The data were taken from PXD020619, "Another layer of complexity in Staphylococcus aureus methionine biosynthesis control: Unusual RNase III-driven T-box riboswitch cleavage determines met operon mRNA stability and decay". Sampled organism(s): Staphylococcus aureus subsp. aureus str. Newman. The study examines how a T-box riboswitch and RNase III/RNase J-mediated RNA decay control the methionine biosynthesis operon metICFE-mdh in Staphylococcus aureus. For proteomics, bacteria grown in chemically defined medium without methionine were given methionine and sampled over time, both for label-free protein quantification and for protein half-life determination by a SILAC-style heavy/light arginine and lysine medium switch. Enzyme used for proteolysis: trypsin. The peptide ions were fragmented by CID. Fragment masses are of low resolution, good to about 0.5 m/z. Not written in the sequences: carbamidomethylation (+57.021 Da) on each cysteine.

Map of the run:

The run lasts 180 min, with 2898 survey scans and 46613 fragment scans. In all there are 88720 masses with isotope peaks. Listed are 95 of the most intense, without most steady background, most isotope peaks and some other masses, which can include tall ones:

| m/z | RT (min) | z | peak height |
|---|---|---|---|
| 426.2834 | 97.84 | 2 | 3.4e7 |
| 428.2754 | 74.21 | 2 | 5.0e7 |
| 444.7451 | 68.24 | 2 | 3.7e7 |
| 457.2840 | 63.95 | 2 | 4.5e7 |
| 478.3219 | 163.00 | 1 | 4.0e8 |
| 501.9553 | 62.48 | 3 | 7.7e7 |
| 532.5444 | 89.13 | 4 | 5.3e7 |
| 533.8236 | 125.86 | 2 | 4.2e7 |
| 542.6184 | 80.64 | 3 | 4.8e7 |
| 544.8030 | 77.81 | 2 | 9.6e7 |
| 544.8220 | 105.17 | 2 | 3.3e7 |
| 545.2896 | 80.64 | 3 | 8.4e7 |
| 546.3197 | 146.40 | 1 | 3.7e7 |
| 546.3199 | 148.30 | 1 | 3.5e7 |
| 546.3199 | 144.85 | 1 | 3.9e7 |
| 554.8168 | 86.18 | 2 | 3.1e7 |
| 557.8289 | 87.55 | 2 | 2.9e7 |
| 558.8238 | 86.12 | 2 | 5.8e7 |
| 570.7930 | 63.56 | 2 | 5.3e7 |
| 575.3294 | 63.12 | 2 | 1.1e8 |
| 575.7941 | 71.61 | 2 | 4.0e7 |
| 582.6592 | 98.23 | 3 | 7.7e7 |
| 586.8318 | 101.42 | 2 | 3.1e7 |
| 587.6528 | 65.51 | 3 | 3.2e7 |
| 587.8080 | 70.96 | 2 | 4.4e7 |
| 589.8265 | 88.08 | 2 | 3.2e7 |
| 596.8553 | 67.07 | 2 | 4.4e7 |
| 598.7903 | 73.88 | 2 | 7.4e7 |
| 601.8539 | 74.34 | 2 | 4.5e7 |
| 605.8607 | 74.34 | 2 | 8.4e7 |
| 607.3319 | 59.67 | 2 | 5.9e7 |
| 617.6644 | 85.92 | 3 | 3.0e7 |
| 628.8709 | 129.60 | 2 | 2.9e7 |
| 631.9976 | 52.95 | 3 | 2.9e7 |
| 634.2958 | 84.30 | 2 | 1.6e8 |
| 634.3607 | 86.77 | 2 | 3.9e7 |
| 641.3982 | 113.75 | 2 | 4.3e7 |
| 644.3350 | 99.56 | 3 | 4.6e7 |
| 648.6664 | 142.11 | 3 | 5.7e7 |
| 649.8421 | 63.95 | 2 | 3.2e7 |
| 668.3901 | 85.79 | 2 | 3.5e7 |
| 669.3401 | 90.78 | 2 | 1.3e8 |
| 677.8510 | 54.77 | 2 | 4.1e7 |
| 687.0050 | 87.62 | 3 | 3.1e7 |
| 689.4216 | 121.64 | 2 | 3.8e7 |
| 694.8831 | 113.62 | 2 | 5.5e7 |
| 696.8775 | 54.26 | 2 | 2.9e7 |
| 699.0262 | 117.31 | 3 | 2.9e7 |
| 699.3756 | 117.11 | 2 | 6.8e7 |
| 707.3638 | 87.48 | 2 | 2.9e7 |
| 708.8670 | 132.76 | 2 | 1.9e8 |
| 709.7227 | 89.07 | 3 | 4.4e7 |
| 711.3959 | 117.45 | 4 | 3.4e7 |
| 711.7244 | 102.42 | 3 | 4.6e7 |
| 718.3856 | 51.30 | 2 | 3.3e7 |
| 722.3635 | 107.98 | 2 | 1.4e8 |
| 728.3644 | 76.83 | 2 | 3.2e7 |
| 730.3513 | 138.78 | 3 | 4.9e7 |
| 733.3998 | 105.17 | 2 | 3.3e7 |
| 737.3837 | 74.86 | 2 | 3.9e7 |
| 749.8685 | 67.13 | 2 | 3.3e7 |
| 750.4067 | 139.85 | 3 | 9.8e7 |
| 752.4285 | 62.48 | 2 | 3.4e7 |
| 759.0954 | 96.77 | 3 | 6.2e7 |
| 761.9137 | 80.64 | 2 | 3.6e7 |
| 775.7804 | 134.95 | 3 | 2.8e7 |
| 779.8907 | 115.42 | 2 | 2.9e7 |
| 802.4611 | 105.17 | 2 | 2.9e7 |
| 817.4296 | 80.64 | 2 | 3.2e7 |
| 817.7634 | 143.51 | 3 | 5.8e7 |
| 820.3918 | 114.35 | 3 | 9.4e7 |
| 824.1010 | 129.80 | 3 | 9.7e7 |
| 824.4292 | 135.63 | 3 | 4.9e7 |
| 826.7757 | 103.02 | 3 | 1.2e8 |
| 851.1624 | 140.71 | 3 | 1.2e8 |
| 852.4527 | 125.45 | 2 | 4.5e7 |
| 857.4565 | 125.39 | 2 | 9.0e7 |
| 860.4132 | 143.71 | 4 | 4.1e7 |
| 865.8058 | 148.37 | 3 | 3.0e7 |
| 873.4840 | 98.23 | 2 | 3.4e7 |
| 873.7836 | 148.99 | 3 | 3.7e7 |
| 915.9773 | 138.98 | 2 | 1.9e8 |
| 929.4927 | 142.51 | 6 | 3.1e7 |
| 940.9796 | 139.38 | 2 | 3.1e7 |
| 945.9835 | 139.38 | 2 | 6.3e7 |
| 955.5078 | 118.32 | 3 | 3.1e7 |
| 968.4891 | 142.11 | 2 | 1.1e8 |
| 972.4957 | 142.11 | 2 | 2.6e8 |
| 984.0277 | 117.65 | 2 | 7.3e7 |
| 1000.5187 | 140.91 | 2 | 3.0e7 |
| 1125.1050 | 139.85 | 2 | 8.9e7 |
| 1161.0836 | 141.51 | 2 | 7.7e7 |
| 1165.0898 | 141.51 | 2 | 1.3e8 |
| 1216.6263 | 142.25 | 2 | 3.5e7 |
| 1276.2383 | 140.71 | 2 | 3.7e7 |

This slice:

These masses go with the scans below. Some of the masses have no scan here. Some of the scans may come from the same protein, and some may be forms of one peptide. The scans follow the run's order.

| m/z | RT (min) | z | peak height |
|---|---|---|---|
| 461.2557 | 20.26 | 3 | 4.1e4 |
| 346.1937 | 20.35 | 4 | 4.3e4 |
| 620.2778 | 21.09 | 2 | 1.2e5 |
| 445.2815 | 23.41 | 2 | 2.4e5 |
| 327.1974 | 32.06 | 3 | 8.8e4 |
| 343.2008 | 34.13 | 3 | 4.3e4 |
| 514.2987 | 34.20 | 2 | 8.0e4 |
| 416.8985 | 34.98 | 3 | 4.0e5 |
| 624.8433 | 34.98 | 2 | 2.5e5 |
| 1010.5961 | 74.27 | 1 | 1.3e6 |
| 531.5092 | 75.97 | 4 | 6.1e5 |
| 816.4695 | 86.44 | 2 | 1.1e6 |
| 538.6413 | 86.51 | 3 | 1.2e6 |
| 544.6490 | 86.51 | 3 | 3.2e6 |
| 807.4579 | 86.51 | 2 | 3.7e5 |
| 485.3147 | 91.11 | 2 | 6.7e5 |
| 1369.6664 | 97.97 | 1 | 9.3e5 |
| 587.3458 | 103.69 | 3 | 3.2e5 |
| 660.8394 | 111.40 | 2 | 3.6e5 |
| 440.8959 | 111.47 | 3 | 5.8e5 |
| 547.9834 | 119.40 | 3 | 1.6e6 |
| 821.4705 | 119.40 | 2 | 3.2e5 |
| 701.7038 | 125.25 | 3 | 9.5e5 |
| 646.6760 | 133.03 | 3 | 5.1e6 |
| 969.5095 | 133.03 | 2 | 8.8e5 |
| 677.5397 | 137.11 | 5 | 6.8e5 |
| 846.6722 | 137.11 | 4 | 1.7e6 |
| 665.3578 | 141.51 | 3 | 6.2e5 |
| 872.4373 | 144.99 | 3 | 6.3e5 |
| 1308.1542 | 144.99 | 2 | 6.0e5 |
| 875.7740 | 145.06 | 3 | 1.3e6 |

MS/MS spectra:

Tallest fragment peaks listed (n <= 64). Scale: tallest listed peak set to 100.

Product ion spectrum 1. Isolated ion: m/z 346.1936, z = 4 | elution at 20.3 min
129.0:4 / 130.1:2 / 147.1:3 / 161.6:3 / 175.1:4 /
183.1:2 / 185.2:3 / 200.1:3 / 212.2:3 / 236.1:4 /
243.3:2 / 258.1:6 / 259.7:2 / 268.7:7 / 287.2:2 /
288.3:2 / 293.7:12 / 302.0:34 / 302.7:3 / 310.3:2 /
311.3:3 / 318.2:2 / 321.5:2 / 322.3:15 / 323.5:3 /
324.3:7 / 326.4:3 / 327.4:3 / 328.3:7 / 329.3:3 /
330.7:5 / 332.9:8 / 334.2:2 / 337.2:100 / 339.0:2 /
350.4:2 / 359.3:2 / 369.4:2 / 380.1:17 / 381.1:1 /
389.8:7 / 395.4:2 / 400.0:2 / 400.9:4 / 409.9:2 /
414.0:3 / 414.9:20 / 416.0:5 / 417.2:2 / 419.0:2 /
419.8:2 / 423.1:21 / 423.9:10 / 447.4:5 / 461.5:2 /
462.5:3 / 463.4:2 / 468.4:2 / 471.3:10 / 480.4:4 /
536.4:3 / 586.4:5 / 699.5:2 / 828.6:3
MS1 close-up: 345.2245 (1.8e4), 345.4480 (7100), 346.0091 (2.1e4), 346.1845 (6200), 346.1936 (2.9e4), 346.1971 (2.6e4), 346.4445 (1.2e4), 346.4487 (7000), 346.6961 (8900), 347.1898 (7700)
Rank 1: K[+8.0142]R[+10.0083]GEDIELTHR[+10.0083] - confident, 99%
Ion assignments: 185.2 -> y1, 293.7 -> b5-H2O^2, 302.7 -> b5^2, 322.3 -> y2, 332.9 -> y5^2, 389.8 -> y6^2, 414.9 -> b7-H2O^2, 423.1 -> y3, 447.4 -> y7^2, 471.3 -> b4-H2O or b8-H2O^2, 480.4 -> b8^2, 536.4 -> y4

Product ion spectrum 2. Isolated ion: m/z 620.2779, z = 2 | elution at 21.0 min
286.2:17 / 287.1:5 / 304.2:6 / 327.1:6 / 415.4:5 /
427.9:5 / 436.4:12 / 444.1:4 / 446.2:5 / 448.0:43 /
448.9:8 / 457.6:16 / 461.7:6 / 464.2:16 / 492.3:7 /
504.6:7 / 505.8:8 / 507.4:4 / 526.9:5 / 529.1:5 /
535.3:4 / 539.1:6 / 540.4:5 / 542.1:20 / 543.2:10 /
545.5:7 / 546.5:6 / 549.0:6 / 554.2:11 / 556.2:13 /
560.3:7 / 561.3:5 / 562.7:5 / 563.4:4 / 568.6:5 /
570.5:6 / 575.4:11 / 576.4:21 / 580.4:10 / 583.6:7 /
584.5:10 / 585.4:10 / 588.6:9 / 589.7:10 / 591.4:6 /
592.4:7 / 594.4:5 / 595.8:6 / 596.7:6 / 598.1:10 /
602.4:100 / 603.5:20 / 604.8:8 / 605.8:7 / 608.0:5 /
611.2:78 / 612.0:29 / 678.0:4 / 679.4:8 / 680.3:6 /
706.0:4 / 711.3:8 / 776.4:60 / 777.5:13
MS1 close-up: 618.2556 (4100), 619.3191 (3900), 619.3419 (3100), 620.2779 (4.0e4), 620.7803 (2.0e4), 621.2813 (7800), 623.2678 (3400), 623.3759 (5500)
Rank 1: none found

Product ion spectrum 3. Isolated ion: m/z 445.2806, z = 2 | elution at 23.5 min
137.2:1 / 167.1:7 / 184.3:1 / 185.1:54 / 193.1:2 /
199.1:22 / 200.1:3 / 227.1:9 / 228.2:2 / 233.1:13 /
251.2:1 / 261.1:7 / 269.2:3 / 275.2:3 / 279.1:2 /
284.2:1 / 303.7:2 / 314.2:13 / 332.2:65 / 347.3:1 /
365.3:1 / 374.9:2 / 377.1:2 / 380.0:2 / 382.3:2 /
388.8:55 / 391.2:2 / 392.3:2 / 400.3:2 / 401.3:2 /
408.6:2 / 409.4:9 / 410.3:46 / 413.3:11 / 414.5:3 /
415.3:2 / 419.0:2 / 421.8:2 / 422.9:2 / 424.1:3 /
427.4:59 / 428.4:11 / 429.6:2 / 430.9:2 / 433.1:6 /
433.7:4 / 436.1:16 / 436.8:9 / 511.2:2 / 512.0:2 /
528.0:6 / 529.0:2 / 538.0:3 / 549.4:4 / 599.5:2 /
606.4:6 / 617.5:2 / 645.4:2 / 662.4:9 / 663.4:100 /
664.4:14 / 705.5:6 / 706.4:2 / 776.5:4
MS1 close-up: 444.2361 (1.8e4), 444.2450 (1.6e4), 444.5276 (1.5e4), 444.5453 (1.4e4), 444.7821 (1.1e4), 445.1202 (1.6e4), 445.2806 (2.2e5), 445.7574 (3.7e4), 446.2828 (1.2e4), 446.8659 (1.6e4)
Rank 1: LLGGK[+8.0142]VER[+10.0083] - confident, 99%
Ion assignments: 167.1 -> y1-H2O, 185.1 -> y1, 199.1 -> a2, 227.1 -> b2, 275.2 -> y4^2, 303.7 -> y5^2, 314.2 -> y2, 332.2 -> y6^2, 388.8 -> y7^2, 413.3 -> y3, 414.5 -> y3 M+1, 436.1 -> precursor-H2O^2, 549.4 -> y4, 606.4 -> y5, 645.4 -> y6-H2O, 663.4 -> y6, 664.4 -> y6 M+1, 705.5 -> b7, 706.4 -> b7 M+1, 776.5 -> y7

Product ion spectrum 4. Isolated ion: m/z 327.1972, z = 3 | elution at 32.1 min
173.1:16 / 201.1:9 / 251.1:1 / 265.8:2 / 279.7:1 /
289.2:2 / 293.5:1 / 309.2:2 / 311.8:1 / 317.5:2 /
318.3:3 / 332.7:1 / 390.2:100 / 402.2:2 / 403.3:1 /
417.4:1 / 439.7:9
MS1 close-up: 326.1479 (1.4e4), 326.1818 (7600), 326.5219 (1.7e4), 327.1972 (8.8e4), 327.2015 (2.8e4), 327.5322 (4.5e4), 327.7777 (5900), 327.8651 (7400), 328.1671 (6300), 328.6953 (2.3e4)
Rank 1: TVDVTIR[+10.0083]R[+10.0083] - likely, 65%
Ion assignments: 173.1 -> a2, 201.1 -> b2, 390.2 -> y6^2, 439.7 -> y7^2

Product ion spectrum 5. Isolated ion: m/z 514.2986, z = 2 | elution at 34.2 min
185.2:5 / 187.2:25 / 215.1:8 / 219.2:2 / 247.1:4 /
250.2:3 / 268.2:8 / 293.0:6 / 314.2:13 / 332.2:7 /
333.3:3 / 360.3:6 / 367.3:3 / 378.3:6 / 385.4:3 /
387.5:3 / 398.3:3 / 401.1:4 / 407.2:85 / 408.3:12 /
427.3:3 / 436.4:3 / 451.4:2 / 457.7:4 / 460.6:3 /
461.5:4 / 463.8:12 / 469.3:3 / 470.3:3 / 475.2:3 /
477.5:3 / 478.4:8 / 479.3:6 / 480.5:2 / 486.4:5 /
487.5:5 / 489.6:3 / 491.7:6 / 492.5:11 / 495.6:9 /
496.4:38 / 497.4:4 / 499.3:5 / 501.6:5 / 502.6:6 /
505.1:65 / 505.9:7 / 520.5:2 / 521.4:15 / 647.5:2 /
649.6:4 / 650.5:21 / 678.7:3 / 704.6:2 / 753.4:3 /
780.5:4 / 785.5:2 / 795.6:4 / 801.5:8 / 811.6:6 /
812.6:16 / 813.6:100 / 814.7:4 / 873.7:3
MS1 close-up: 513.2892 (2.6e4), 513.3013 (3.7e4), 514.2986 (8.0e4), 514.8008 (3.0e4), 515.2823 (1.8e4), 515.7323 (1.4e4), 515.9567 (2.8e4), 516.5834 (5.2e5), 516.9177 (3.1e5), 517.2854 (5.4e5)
Rank 1: TIYEISK[+8.0142]R[+10.0083] - confident, 99%
Ion assignments: 185.2 -> y1, 187.2 -> a2, 215.1 -> b2, 360.3 -> b3-H2O, 378.3 -> b3, 407.2 -> y6^2, 408.3 -> y3, 463.8 -> y7^2, 505.1 -> precursor-H2O^2, 521.4 -> y4, 650.5 -> y5, 795.6 -> y6-H2O, 813.6 -> y6, 814.7 -> y6 M+1

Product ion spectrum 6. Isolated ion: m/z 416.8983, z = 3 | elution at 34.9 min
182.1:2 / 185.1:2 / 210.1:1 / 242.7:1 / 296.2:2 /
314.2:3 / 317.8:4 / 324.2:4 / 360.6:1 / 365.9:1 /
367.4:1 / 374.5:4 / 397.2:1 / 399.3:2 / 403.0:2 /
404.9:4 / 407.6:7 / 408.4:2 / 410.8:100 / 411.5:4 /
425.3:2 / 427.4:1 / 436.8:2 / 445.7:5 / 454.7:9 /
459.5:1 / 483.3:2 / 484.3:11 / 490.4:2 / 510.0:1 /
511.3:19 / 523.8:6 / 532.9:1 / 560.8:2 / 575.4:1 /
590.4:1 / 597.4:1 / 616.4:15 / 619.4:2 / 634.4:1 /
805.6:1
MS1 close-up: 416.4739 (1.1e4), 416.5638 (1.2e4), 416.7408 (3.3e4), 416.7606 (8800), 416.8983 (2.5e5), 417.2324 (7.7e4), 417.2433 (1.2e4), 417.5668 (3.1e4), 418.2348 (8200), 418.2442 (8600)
Rank 1: QVIR[+10.0083]EEGLER[+10.0083] - confident, 99%
Ion assignments: 296.2 -> y2-H2O, 314.2 -> y2, 324.2 -> b3-NH3, 410.8 -> precursor-H2O^3, 445.7 -> y7-H2O^2, 454.7 -> y7^2, 484.3 -> y4, 511.3 -> y8^2, 523.8 -> b9-H2O^2, 619.4 -> b5-NH3

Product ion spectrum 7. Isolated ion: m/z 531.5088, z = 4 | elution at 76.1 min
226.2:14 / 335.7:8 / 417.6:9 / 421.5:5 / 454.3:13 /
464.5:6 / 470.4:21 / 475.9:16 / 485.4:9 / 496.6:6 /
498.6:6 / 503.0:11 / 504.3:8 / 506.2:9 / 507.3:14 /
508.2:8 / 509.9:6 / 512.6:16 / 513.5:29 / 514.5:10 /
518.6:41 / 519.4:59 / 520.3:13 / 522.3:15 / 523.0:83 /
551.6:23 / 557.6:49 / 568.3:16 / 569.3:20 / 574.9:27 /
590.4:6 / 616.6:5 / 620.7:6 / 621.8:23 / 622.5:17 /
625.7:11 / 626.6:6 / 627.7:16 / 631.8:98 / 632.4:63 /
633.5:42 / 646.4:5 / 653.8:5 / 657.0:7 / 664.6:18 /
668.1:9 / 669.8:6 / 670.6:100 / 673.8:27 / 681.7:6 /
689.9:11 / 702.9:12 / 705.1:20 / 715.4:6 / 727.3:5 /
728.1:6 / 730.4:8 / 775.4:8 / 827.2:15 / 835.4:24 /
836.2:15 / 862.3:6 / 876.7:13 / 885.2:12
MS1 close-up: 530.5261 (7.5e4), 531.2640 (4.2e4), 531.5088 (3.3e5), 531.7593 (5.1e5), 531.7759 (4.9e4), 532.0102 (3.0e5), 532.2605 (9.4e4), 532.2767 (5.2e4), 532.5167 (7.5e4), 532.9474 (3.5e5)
Rank 1: NDSK[+8.0142]DFFLHHGFTDVEAK[+8.0142] - confident, 99%
Ion assignments: 226.2 -> y2, 454.3 -> y4, 470.4 -> y12^3, 506.2 -> y9^2, 519.4 -> y13^3 or b13^3, 568.3 -> b5, 569.3 -> y5, 574.9 -> y10^2, 625.7 -> b10^2, 631.8 -> y11^2, 632.4 -> y16^3, 653.8 -> b11^2, 670.6 -> y6 or y17^3, 705.1 -> y12^2, 715.4 -> b6, 727.3 -> b12^2, 835.4 -> b14^2, 862.3 -> b7, 885.2 -> b15^2

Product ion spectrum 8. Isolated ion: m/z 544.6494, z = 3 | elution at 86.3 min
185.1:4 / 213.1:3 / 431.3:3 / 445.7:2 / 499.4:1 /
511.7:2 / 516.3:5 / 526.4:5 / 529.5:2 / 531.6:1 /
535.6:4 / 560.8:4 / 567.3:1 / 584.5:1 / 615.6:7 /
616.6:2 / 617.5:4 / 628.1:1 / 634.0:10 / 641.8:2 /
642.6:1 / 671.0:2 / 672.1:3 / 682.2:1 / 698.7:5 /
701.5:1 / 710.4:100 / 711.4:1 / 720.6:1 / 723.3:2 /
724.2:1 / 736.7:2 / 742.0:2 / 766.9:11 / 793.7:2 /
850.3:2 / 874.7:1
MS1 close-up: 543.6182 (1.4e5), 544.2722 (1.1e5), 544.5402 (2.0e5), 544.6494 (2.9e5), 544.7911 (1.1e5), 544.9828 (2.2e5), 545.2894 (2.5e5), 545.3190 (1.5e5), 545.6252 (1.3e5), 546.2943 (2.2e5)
Rank 1: VLGEITEDK[+8.0142]LEIVR[+10.0083] - confident, 99%
Ion assignments: 213.1 -> b2, 526.4 -> y4, 560.8 -> y9^2, 617.5 -> y10^2, 710.4 -> y12^2, 766.9 -> y13^2

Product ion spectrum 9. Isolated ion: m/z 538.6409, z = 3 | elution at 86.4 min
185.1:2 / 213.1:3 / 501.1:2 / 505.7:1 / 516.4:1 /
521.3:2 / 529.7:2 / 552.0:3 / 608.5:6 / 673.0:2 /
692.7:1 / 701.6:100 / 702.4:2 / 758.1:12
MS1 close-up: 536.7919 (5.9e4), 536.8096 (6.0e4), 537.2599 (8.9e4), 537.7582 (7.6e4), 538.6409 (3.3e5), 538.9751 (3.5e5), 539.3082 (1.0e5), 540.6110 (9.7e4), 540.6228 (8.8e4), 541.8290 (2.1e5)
Against scan 8, this peptide measures about 18.03 Da lighter. Shared peaks include scan 8's b2. Shifted by that mass, divided by the ion's charge: that scan's y9^2 to 552.0, y10^2 to 608.5, y12^2 to 701.6, y13^2 to 758.1.
Rank 1: VLGEITEDKLEIVR - confident, 99%
Ion assignments: 185.1 -> a2, 213.1 -> b2, 516.4 -> y4, 552.0 -> y9^2, 608.5 -> y10^2, 673.0 -> y11^2, 701.6 -> y12^2, 758.1 -> y13^2

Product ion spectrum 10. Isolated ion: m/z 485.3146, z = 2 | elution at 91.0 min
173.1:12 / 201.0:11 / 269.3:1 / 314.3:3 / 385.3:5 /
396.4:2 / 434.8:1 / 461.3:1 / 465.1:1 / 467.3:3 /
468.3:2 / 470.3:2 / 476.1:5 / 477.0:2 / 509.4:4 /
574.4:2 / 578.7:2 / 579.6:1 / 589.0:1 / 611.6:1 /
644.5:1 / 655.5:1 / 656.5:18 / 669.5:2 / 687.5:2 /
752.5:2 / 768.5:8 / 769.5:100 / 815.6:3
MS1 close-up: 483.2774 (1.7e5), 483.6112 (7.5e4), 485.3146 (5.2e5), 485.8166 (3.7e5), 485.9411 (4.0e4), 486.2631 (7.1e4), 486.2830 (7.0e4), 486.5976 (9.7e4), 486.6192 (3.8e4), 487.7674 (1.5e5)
Rank 1: TVLFLIQK[+8.0142] - confident, 99%
Ion assignments: 173.1 -> a2, 201.0 -> b2, 314.3 -> b3, 385.3 -> y6^2, 509.4 -> y4, 574.4 -> b5, 656.5 -> y5, 687.5 -> b6, 769.5 -> y6, 815.6 -> b7

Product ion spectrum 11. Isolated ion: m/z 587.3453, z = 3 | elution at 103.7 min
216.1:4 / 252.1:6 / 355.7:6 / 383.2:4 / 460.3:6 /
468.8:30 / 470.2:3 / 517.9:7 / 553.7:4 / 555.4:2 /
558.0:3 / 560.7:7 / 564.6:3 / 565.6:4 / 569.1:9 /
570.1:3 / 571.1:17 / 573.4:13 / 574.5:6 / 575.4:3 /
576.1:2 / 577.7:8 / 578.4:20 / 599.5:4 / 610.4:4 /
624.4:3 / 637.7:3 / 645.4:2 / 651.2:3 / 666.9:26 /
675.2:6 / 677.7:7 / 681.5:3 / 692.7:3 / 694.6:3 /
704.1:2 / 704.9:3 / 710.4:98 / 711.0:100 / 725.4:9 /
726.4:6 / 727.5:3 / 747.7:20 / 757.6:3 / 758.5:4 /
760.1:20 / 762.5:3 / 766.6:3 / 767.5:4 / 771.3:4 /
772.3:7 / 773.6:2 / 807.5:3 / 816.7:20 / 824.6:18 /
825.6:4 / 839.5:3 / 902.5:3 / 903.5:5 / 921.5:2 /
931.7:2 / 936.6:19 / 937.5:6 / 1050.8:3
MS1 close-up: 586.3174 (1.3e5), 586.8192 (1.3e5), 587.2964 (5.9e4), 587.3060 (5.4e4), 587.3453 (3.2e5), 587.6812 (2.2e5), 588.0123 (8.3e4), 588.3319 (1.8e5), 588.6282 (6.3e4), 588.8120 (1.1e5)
Rank 1: KLGIELGIPEHLVWR - confident, 99%
Ion assignments: 460.3 -> y3, 468.8 -> y7^2, 555.4 -> y4-H2O, 573.4 -> y4, 574.5 -> y4 M+1, 610.4 -> y10^2, 710.4 -> y5, 760.1 -> y13^2, 816.7 -> y14^2, 824.6 -> b8, 825.6 -> b8 M+1, 839.5 -> y6, 903.5 -> b9-H2O, 921.5 -> b9, 936.6 -> y7, 937.5 -> y7 M+1

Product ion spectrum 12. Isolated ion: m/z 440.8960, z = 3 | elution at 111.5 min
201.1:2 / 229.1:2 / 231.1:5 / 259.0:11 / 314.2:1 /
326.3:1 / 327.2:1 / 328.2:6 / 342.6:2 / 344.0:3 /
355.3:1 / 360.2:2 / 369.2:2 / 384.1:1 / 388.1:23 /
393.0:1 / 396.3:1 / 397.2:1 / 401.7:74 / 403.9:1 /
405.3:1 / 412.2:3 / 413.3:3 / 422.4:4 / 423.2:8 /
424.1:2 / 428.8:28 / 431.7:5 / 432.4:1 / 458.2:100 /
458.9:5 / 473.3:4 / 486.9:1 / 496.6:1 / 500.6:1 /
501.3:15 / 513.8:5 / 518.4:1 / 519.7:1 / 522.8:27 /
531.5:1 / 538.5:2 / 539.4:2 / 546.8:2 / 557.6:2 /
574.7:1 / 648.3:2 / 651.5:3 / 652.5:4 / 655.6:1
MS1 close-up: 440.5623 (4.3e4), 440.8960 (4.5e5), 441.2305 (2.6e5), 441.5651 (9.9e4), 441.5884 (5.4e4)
Rank 1: EFELFHYLSK[+8.0142] - confident, 99%
Ion assignments: 259.0 -> b2-H2O, 328.2 -> y5^2, 388.1 -> b3-H2O, 401.7 -> y6^2, 458.2 -> y7^2, 501.3 -> b4-H2O or y4-NH3, 522.8 -> y8^2, 648.3 -> b5-H2O

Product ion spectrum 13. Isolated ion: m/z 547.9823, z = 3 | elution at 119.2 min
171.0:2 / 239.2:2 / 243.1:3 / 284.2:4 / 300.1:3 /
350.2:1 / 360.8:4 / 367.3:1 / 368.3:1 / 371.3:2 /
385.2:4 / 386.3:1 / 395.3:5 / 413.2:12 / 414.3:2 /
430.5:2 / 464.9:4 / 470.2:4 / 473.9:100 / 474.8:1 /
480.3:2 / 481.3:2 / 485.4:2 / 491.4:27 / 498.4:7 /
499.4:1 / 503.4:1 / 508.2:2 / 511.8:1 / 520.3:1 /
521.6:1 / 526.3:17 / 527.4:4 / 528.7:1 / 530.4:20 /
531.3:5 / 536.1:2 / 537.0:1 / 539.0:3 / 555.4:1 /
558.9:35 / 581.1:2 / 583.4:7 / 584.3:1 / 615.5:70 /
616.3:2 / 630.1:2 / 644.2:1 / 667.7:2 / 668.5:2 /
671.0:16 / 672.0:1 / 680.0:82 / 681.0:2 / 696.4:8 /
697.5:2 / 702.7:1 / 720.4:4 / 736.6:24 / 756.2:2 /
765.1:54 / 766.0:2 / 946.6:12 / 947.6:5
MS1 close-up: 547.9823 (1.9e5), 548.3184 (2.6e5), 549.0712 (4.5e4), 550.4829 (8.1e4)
Rank 1: LGIELGIPEHLVWR[+10.0083] - confident, 99%
Ion assignments: 284.2 -> b3, 360.8 -> y5^2, 385.2 -> a4, 395.3 -> b4-H2O, 413.2 -> b4, 414.3 -> b4 M+1, 464.9 -> y7-H2O^2, 470.2 -> y3, 473.9 -> y7^2, 491.4 -> y12^3, 498.4 -> a5, 508.2 -> b5-H2O, 526.3 -> b5, 527.4 -> b5 M+1, 530.4 -> y8^2 or b10^2, 558.9 -> y9^2, 615.5 -> y10^2, 671.0 -> y11-H2O^2, 680.0 -> y11^2, 696.4 -> b7, 697.5 -> b7 M+1, 720.4 -> y5, 736.6 -> y12^2, 765.1 -> y13^2, 946.6 -> y7, 947.6 -> y7 M+1

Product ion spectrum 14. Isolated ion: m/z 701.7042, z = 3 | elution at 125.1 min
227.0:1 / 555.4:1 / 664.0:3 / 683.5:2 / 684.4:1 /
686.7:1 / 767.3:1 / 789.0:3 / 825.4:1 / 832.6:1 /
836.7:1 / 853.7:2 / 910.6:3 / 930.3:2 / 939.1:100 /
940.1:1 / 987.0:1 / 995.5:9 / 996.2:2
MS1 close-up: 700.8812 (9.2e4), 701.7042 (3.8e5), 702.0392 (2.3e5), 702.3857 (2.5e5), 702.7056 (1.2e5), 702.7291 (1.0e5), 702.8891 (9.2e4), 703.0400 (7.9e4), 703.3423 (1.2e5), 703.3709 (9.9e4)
Rank 1: IIGNEFVYVFDDEASK[+8.0142]LK[+8.0142] - probable, 90%
Ion assignments: 664.0 -> y17^3, 789.0 -> y13^2, 910.6 -> y15^2, 939.1 -> y16^2, 995.5 -> y17^2

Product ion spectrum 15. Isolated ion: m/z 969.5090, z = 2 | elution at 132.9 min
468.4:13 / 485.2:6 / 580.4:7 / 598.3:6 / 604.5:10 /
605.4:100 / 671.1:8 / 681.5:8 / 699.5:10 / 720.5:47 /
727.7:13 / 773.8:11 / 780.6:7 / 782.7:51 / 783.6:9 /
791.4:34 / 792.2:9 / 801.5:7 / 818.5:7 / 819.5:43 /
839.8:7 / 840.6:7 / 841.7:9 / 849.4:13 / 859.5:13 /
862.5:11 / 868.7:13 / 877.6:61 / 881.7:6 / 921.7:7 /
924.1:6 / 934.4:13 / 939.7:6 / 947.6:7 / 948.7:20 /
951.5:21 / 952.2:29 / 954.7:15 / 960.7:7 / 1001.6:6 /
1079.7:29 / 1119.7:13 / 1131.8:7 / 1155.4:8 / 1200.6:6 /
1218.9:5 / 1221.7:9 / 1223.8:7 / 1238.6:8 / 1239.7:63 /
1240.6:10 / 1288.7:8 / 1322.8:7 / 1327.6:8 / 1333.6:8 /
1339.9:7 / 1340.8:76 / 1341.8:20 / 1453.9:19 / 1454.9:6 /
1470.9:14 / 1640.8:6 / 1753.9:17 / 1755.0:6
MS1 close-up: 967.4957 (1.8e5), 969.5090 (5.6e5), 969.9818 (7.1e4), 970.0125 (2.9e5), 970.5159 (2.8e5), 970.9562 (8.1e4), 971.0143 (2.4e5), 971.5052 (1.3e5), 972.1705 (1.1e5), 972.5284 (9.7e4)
Rank 1: AIGDQLTCIFVDHGLLR[+10.0083] - confident, 99%
Ion assignments: 468.4 -> y4, 485.2 -> b5, 580.4 -> b6-H2O, 598.3 -> b6, 605.4 -> y5, 671.1 -> y11^2, 681.5 -> b7-H2O, 699.5 -> b7, 720.5 -> y6, 727.7 -> y12^2, 782.7 -> y13-H2O^2, 791.4 -> y13^2, 801.5 -> y7-H2O, 819.5 -> y7, 859.5 -> b8, 868.7 -> y15-H2O^2 or b16-H2O^2, 877.6 -> y15^2 or b16^2, 934.4 -> y16^2, 948.7 -> y8-H2O, 954.7 -> b9-H2O, 960.7 -> precursor-H2O^2, 1079.7 -> y9, 1119.7 -> b10, 1200.6 -> b11-H2O, 1221.7 -> y10-H2O, 1239.7 -> y10, 1240.6 -> y10 M+1, 1322.8 -> y11-H2O, 1333.6 -> b12, 1340.8 -> y11, 1341.8 -> y11 M+1, 1453.9 -> y12, 1454.9 -> y12 M+1, 1470.9 -> b13, 1640.8 -> b15, 1753.9 -> y15, 1755.0 -> y15 M+1

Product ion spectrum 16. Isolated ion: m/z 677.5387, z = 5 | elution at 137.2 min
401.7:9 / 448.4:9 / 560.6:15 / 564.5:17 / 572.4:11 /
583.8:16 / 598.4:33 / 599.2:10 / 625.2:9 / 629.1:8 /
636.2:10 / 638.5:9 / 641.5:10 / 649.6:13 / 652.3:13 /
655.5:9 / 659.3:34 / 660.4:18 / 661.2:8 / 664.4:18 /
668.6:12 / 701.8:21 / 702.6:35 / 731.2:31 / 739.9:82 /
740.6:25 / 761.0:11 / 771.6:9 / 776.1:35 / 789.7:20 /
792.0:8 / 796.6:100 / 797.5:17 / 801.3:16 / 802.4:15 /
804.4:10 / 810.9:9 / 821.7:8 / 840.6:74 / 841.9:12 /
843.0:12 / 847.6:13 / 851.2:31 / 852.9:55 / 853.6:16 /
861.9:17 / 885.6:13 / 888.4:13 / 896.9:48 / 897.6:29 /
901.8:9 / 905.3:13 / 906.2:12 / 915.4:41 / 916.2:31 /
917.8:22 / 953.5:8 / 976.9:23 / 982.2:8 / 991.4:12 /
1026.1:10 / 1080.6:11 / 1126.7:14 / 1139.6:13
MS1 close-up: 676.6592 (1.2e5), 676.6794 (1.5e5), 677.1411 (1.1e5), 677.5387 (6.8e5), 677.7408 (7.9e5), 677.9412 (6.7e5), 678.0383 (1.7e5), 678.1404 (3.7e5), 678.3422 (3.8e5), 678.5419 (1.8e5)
Rank 1: SHHNVGGLPEDMEFELIEPINTLFK[+8.0142]DEVR[+10.0083] - probable, 90%
Ion assignments: 401.7 -> b8^2, 572.4 -> b11^2, 598.4 -> b16^3, 664.4 -> y5, 702.6 -> b13^2, 739.9 -> y12^2, 776.1 -> b14^2, 796.6 -> y13^2, 840.6 -> b15^2, 852.9 -> y14^2, 896.9 -> b16^2, 917.8 -> y15^2, 953.5 -> b17^2, 991.4 -> y16^2 or b26^3, 1139.6 -> y9

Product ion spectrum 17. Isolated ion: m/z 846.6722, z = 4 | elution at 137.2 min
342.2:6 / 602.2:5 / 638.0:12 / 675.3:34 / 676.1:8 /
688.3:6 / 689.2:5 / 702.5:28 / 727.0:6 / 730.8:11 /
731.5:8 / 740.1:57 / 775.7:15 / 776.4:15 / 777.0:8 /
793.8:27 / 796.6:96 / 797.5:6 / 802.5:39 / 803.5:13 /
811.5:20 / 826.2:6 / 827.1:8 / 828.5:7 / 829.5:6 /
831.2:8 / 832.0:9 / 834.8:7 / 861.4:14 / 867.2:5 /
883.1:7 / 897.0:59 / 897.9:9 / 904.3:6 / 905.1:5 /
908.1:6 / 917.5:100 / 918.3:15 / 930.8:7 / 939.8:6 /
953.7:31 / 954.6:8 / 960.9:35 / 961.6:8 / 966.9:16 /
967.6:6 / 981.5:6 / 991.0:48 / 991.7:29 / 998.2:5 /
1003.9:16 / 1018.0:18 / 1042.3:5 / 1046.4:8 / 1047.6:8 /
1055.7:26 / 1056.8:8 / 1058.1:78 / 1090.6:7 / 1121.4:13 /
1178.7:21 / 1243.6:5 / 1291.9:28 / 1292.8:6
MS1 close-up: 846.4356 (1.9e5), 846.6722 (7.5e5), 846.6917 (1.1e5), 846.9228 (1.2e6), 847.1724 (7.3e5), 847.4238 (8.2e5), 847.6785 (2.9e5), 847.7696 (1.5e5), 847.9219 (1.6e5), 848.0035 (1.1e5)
The same neutral mass as scan 16, at another charge and at about the same time. The peaks in common include that scan's b13^2, b14^2, b16^2, b17^2, y12^2, y13^2 and y15^2.
Rank 1: SHHNVGGLPEDMEFELIEPINTLFK[+8.0142]DEVR[+10.0083] - confident, 99%
Ion assignments: 638.0 -> b12^2, 675.3 -> y11^2, 702.5 -> b13^2, 740.1 -> y12^2, 775.7 -> b14^2, 796.6 -> y13^2, 802.5 -> b8, 803.5 -> b8 M+1, 811.5 -> y6, 897.0 -> b16^2, 917.5 -> y15^2, 953.7 -> b17^2, 991.0 -> y16^2, 1018.0 -> b18^2, 1055.7 -> y17^2, 1121.4 -> y18^2, 1178.7 -> y19^2, 1291.9 -> y21^2

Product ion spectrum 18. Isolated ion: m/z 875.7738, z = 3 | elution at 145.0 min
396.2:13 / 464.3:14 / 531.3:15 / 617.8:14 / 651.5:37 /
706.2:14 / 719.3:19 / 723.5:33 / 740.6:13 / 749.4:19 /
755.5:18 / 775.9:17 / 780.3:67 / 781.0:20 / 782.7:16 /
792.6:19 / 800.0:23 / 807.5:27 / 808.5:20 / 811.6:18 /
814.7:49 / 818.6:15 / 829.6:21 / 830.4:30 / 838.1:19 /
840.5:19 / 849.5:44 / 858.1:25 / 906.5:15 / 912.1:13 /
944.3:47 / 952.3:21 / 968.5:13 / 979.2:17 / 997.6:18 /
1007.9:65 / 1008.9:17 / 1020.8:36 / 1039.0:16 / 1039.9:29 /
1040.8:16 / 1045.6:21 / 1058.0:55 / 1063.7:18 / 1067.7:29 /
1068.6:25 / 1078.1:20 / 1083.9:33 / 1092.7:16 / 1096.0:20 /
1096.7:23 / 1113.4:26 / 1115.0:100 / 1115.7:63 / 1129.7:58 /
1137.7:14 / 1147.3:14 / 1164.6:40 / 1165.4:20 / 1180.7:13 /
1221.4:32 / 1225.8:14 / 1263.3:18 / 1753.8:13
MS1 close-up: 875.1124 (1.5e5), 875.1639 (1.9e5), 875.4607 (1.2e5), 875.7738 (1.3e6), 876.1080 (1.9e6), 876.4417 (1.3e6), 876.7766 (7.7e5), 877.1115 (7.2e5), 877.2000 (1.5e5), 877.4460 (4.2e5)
Rank 1: EIWQYFTVLPNIQSVGVMGDYR[+10.0083] - possible, 50%
Ion assignments: 617.8 -> y11^2, 651.5 -> y5, 723.5 -> y13^2, 780.3 -> y14^2, 807.5 -> y7, 829.6 -> y15^2, 849.5 -> b6-H2O, 906.5 -> y8, 968.5 -> b7, 979.2 -> b17-H2O^2, 1067.7 -> b8, 1068.6 -> b8 M+1, 1180.7 -> b9, 1221.4 -> b21^2

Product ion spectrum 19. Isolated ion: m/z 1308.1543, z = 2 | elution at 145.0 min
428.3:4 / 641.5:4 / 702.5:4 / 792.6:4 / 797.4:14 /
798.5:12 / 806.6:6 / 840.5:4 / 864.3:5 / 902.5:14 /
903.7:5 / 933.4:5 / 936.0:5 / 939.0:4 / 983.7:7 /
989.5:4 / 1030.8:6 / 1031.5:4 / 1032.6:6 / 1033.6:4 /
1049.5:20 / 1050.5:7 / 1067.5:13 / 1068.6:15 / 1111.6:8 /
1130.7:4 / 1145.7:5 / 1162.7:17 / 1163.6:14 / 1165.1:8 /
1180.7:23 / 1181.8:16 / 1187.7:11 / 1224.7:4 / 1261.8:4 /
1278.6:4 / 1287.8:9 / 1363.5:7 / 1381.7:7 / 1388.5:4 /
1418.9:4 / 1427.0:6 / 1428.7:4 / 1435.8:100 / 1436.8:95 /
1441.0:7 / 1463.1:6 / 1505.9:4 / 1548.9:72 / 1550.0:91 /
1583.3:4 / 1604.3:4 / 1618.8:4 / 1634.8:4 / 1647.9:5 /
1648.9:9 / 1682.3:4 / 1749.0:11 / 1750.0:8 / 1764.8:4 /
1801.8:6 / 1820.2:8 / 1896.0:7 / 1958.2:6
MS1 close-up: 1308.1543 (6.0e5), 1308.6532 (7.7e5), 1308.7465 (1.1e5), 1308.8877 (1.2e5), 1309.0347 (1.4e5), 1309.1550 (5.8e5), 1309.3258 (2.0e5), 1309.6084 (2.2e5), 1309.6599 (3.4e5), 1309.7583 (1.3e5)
Rank 1: EIWQYFTVLPNIQSVGVMGDYR - probable, 90%
Ion assignments: 641.5 -> y5, 702.5 -> b5-H2O, 797.4 -> y7, 983.7 -> y9, 1049.5 -> b8-H2O, 1067.5 -> b8, 1111.6 -> y10, 1162.7 -> b9-H2O, 1180.7 -> b9, 1181.8 -> b9 M+1, 1224.7 -> y11, 1418.9 -> y13-NH3, 1435.8 -> y13, 1436.8 -> y13 M+1, 1548.9 -> y14, 1647.9 -> y15, 1749.0 -> y16, 1750.0 -> y16 M+1, 1896.0 -> y17, 1958.2 -> b17-NH3

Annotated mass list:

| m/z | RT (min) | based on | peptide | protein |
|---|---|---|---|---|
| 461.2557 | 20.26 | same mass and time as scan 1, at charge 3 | K[+8.0142]R[+10.0083]GEDIELTHR[+10.0083] | walR |
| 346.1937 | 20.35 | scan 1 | K[+8.0142]R[+10.0083]GEDIELTHR[+10.0083] | walR |
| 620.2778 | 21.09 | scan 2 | not assigned | - |
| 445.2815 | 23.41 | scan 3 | LLGGK[+8.0142]VER[+10.0083] | guaA |
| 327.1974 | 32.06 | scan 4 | TVDVTIR[+10.0083]R[+10.0083] (uncertain) | walR, if the peptide is right |
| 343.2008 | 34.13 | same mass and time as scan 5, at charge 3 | TIYEISK[+8.0142]R[+10.0083] | bis(5'-nucleosyl)-tetraphosphatase (symmetrical) (A0A0H3KGS5) |
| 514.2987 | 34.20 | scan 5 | TIYEISK[+8.0142]R[+10.0083] | bis(5'-nucleosyl)-tetraphosphatase (symmetrical) (A0A0H3KGS5) |
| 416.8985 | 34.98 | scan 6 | QVIR[+10.0083]EEGLER[+10.0083] | guaA |
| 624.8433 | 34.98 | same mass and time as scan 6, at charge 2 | QVIR[+10.0083]EEGLER[+10.0083] | guaA |
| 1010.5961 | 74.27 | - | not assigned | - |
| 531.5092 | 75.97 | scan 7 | NDSK[+8.0142]DFFLHHGFTDVEAK[+8.0142] | SAV1176 (or a close relative) |
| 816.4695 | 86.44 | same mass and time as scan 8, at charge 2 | VLGEITEDK[+8.0142]LEIVR[+10.0083] | guaA |
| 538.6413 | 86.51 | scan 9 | VLGEITEDKLEIVR | guaA |
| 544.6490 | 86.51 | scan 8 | VLGEITEDK[+8.0142]LEIVR[+10.0083] | guaA |
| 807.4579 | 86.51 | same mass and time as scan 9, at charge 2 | VLGEITEDKLEIVR | guaA |
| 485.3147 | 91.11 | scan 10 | TVLFLIQK[+8.0142] | bis(5'-nucleosyl)-tetraphosphatase (symmetrical) (A0A0H3KGS5) |
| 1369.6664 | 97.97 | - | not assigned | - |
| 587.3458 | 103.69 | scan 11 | KLGIELGIPEHLVWR | guaA |
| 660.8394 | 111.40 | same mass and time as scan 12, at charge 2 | EFELFHYLSK[+8.0142] | walR |
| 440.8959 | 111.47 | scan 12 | EFELFHYLSK[+8.0142] | walR |
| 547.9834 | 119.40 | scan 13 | LGIELGIPEHLVWR[+10.0083] | guaA |
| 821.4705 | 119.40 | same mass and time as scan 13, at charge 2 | LGIELGIPEHLVWR[+10.0083] | guaA |
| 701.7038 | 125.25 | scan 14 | IIGNEFVYVFDDEASK[+8.0142]LK[+8.0142] | guaA |
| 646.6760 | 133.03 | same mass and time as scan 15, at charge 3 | AIGDQLTCIFVDHGLLR[+10.0083] | guaA |
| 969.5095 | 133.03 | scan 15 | AIGDQLTCIFVDHGLLR[+10.0083] | guaA |
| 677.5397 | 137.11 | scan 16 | SHHNVGGLPEDMEFELIEPINTLFK[+8.0142]DEVR[+10.0083] | guaA |
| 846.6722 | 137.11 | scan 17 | SHHNVGGLPEDMEFELIEPINTLFK[+8.0142]DEVR[+10.0083] | guaA |
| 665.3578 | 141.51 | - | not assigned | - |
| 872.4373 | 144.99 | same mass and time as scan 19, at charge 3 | EIWQYFTVLPNIQSVGVMGDYR | guaA |
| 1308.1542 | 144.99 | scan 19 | EIWQYFTVLPNIQSVGVMGDYR | guaA |
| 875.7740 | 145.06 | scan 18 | EIWQYFTVLPNIQSVGVMGDYR[+10.0083] (only a guess) | guaA, if the peptide is right |

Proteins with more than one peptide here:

- Scans 1 and 12: 2 peptides of Transcriptional regulatory protein WalR (walR, A6QD57). These scans cover residues 151-171 of its 233 residues. Scan 4 may belong here too.
- Scans 3, 6, 8, 9, 11, 13, 14, 15, 16, 17 and 19: 9 peptides of GMP synthase [glutamine-hydrolyzing] (guaA, A6QE71). These scans cover residues 95-102, 241-257, 301-318, 345-388, 400-413 and 421-452 of its 513 residues. Scan 18 may belong here too.
- Scans 5 and 10: 2 peptides of bis(5'-nucleosyl)-tetraphosphatase (symmetrical) (NWMN_1495, A0A0H3KGS5). These scans cover residues 154-169 of its 194 residues.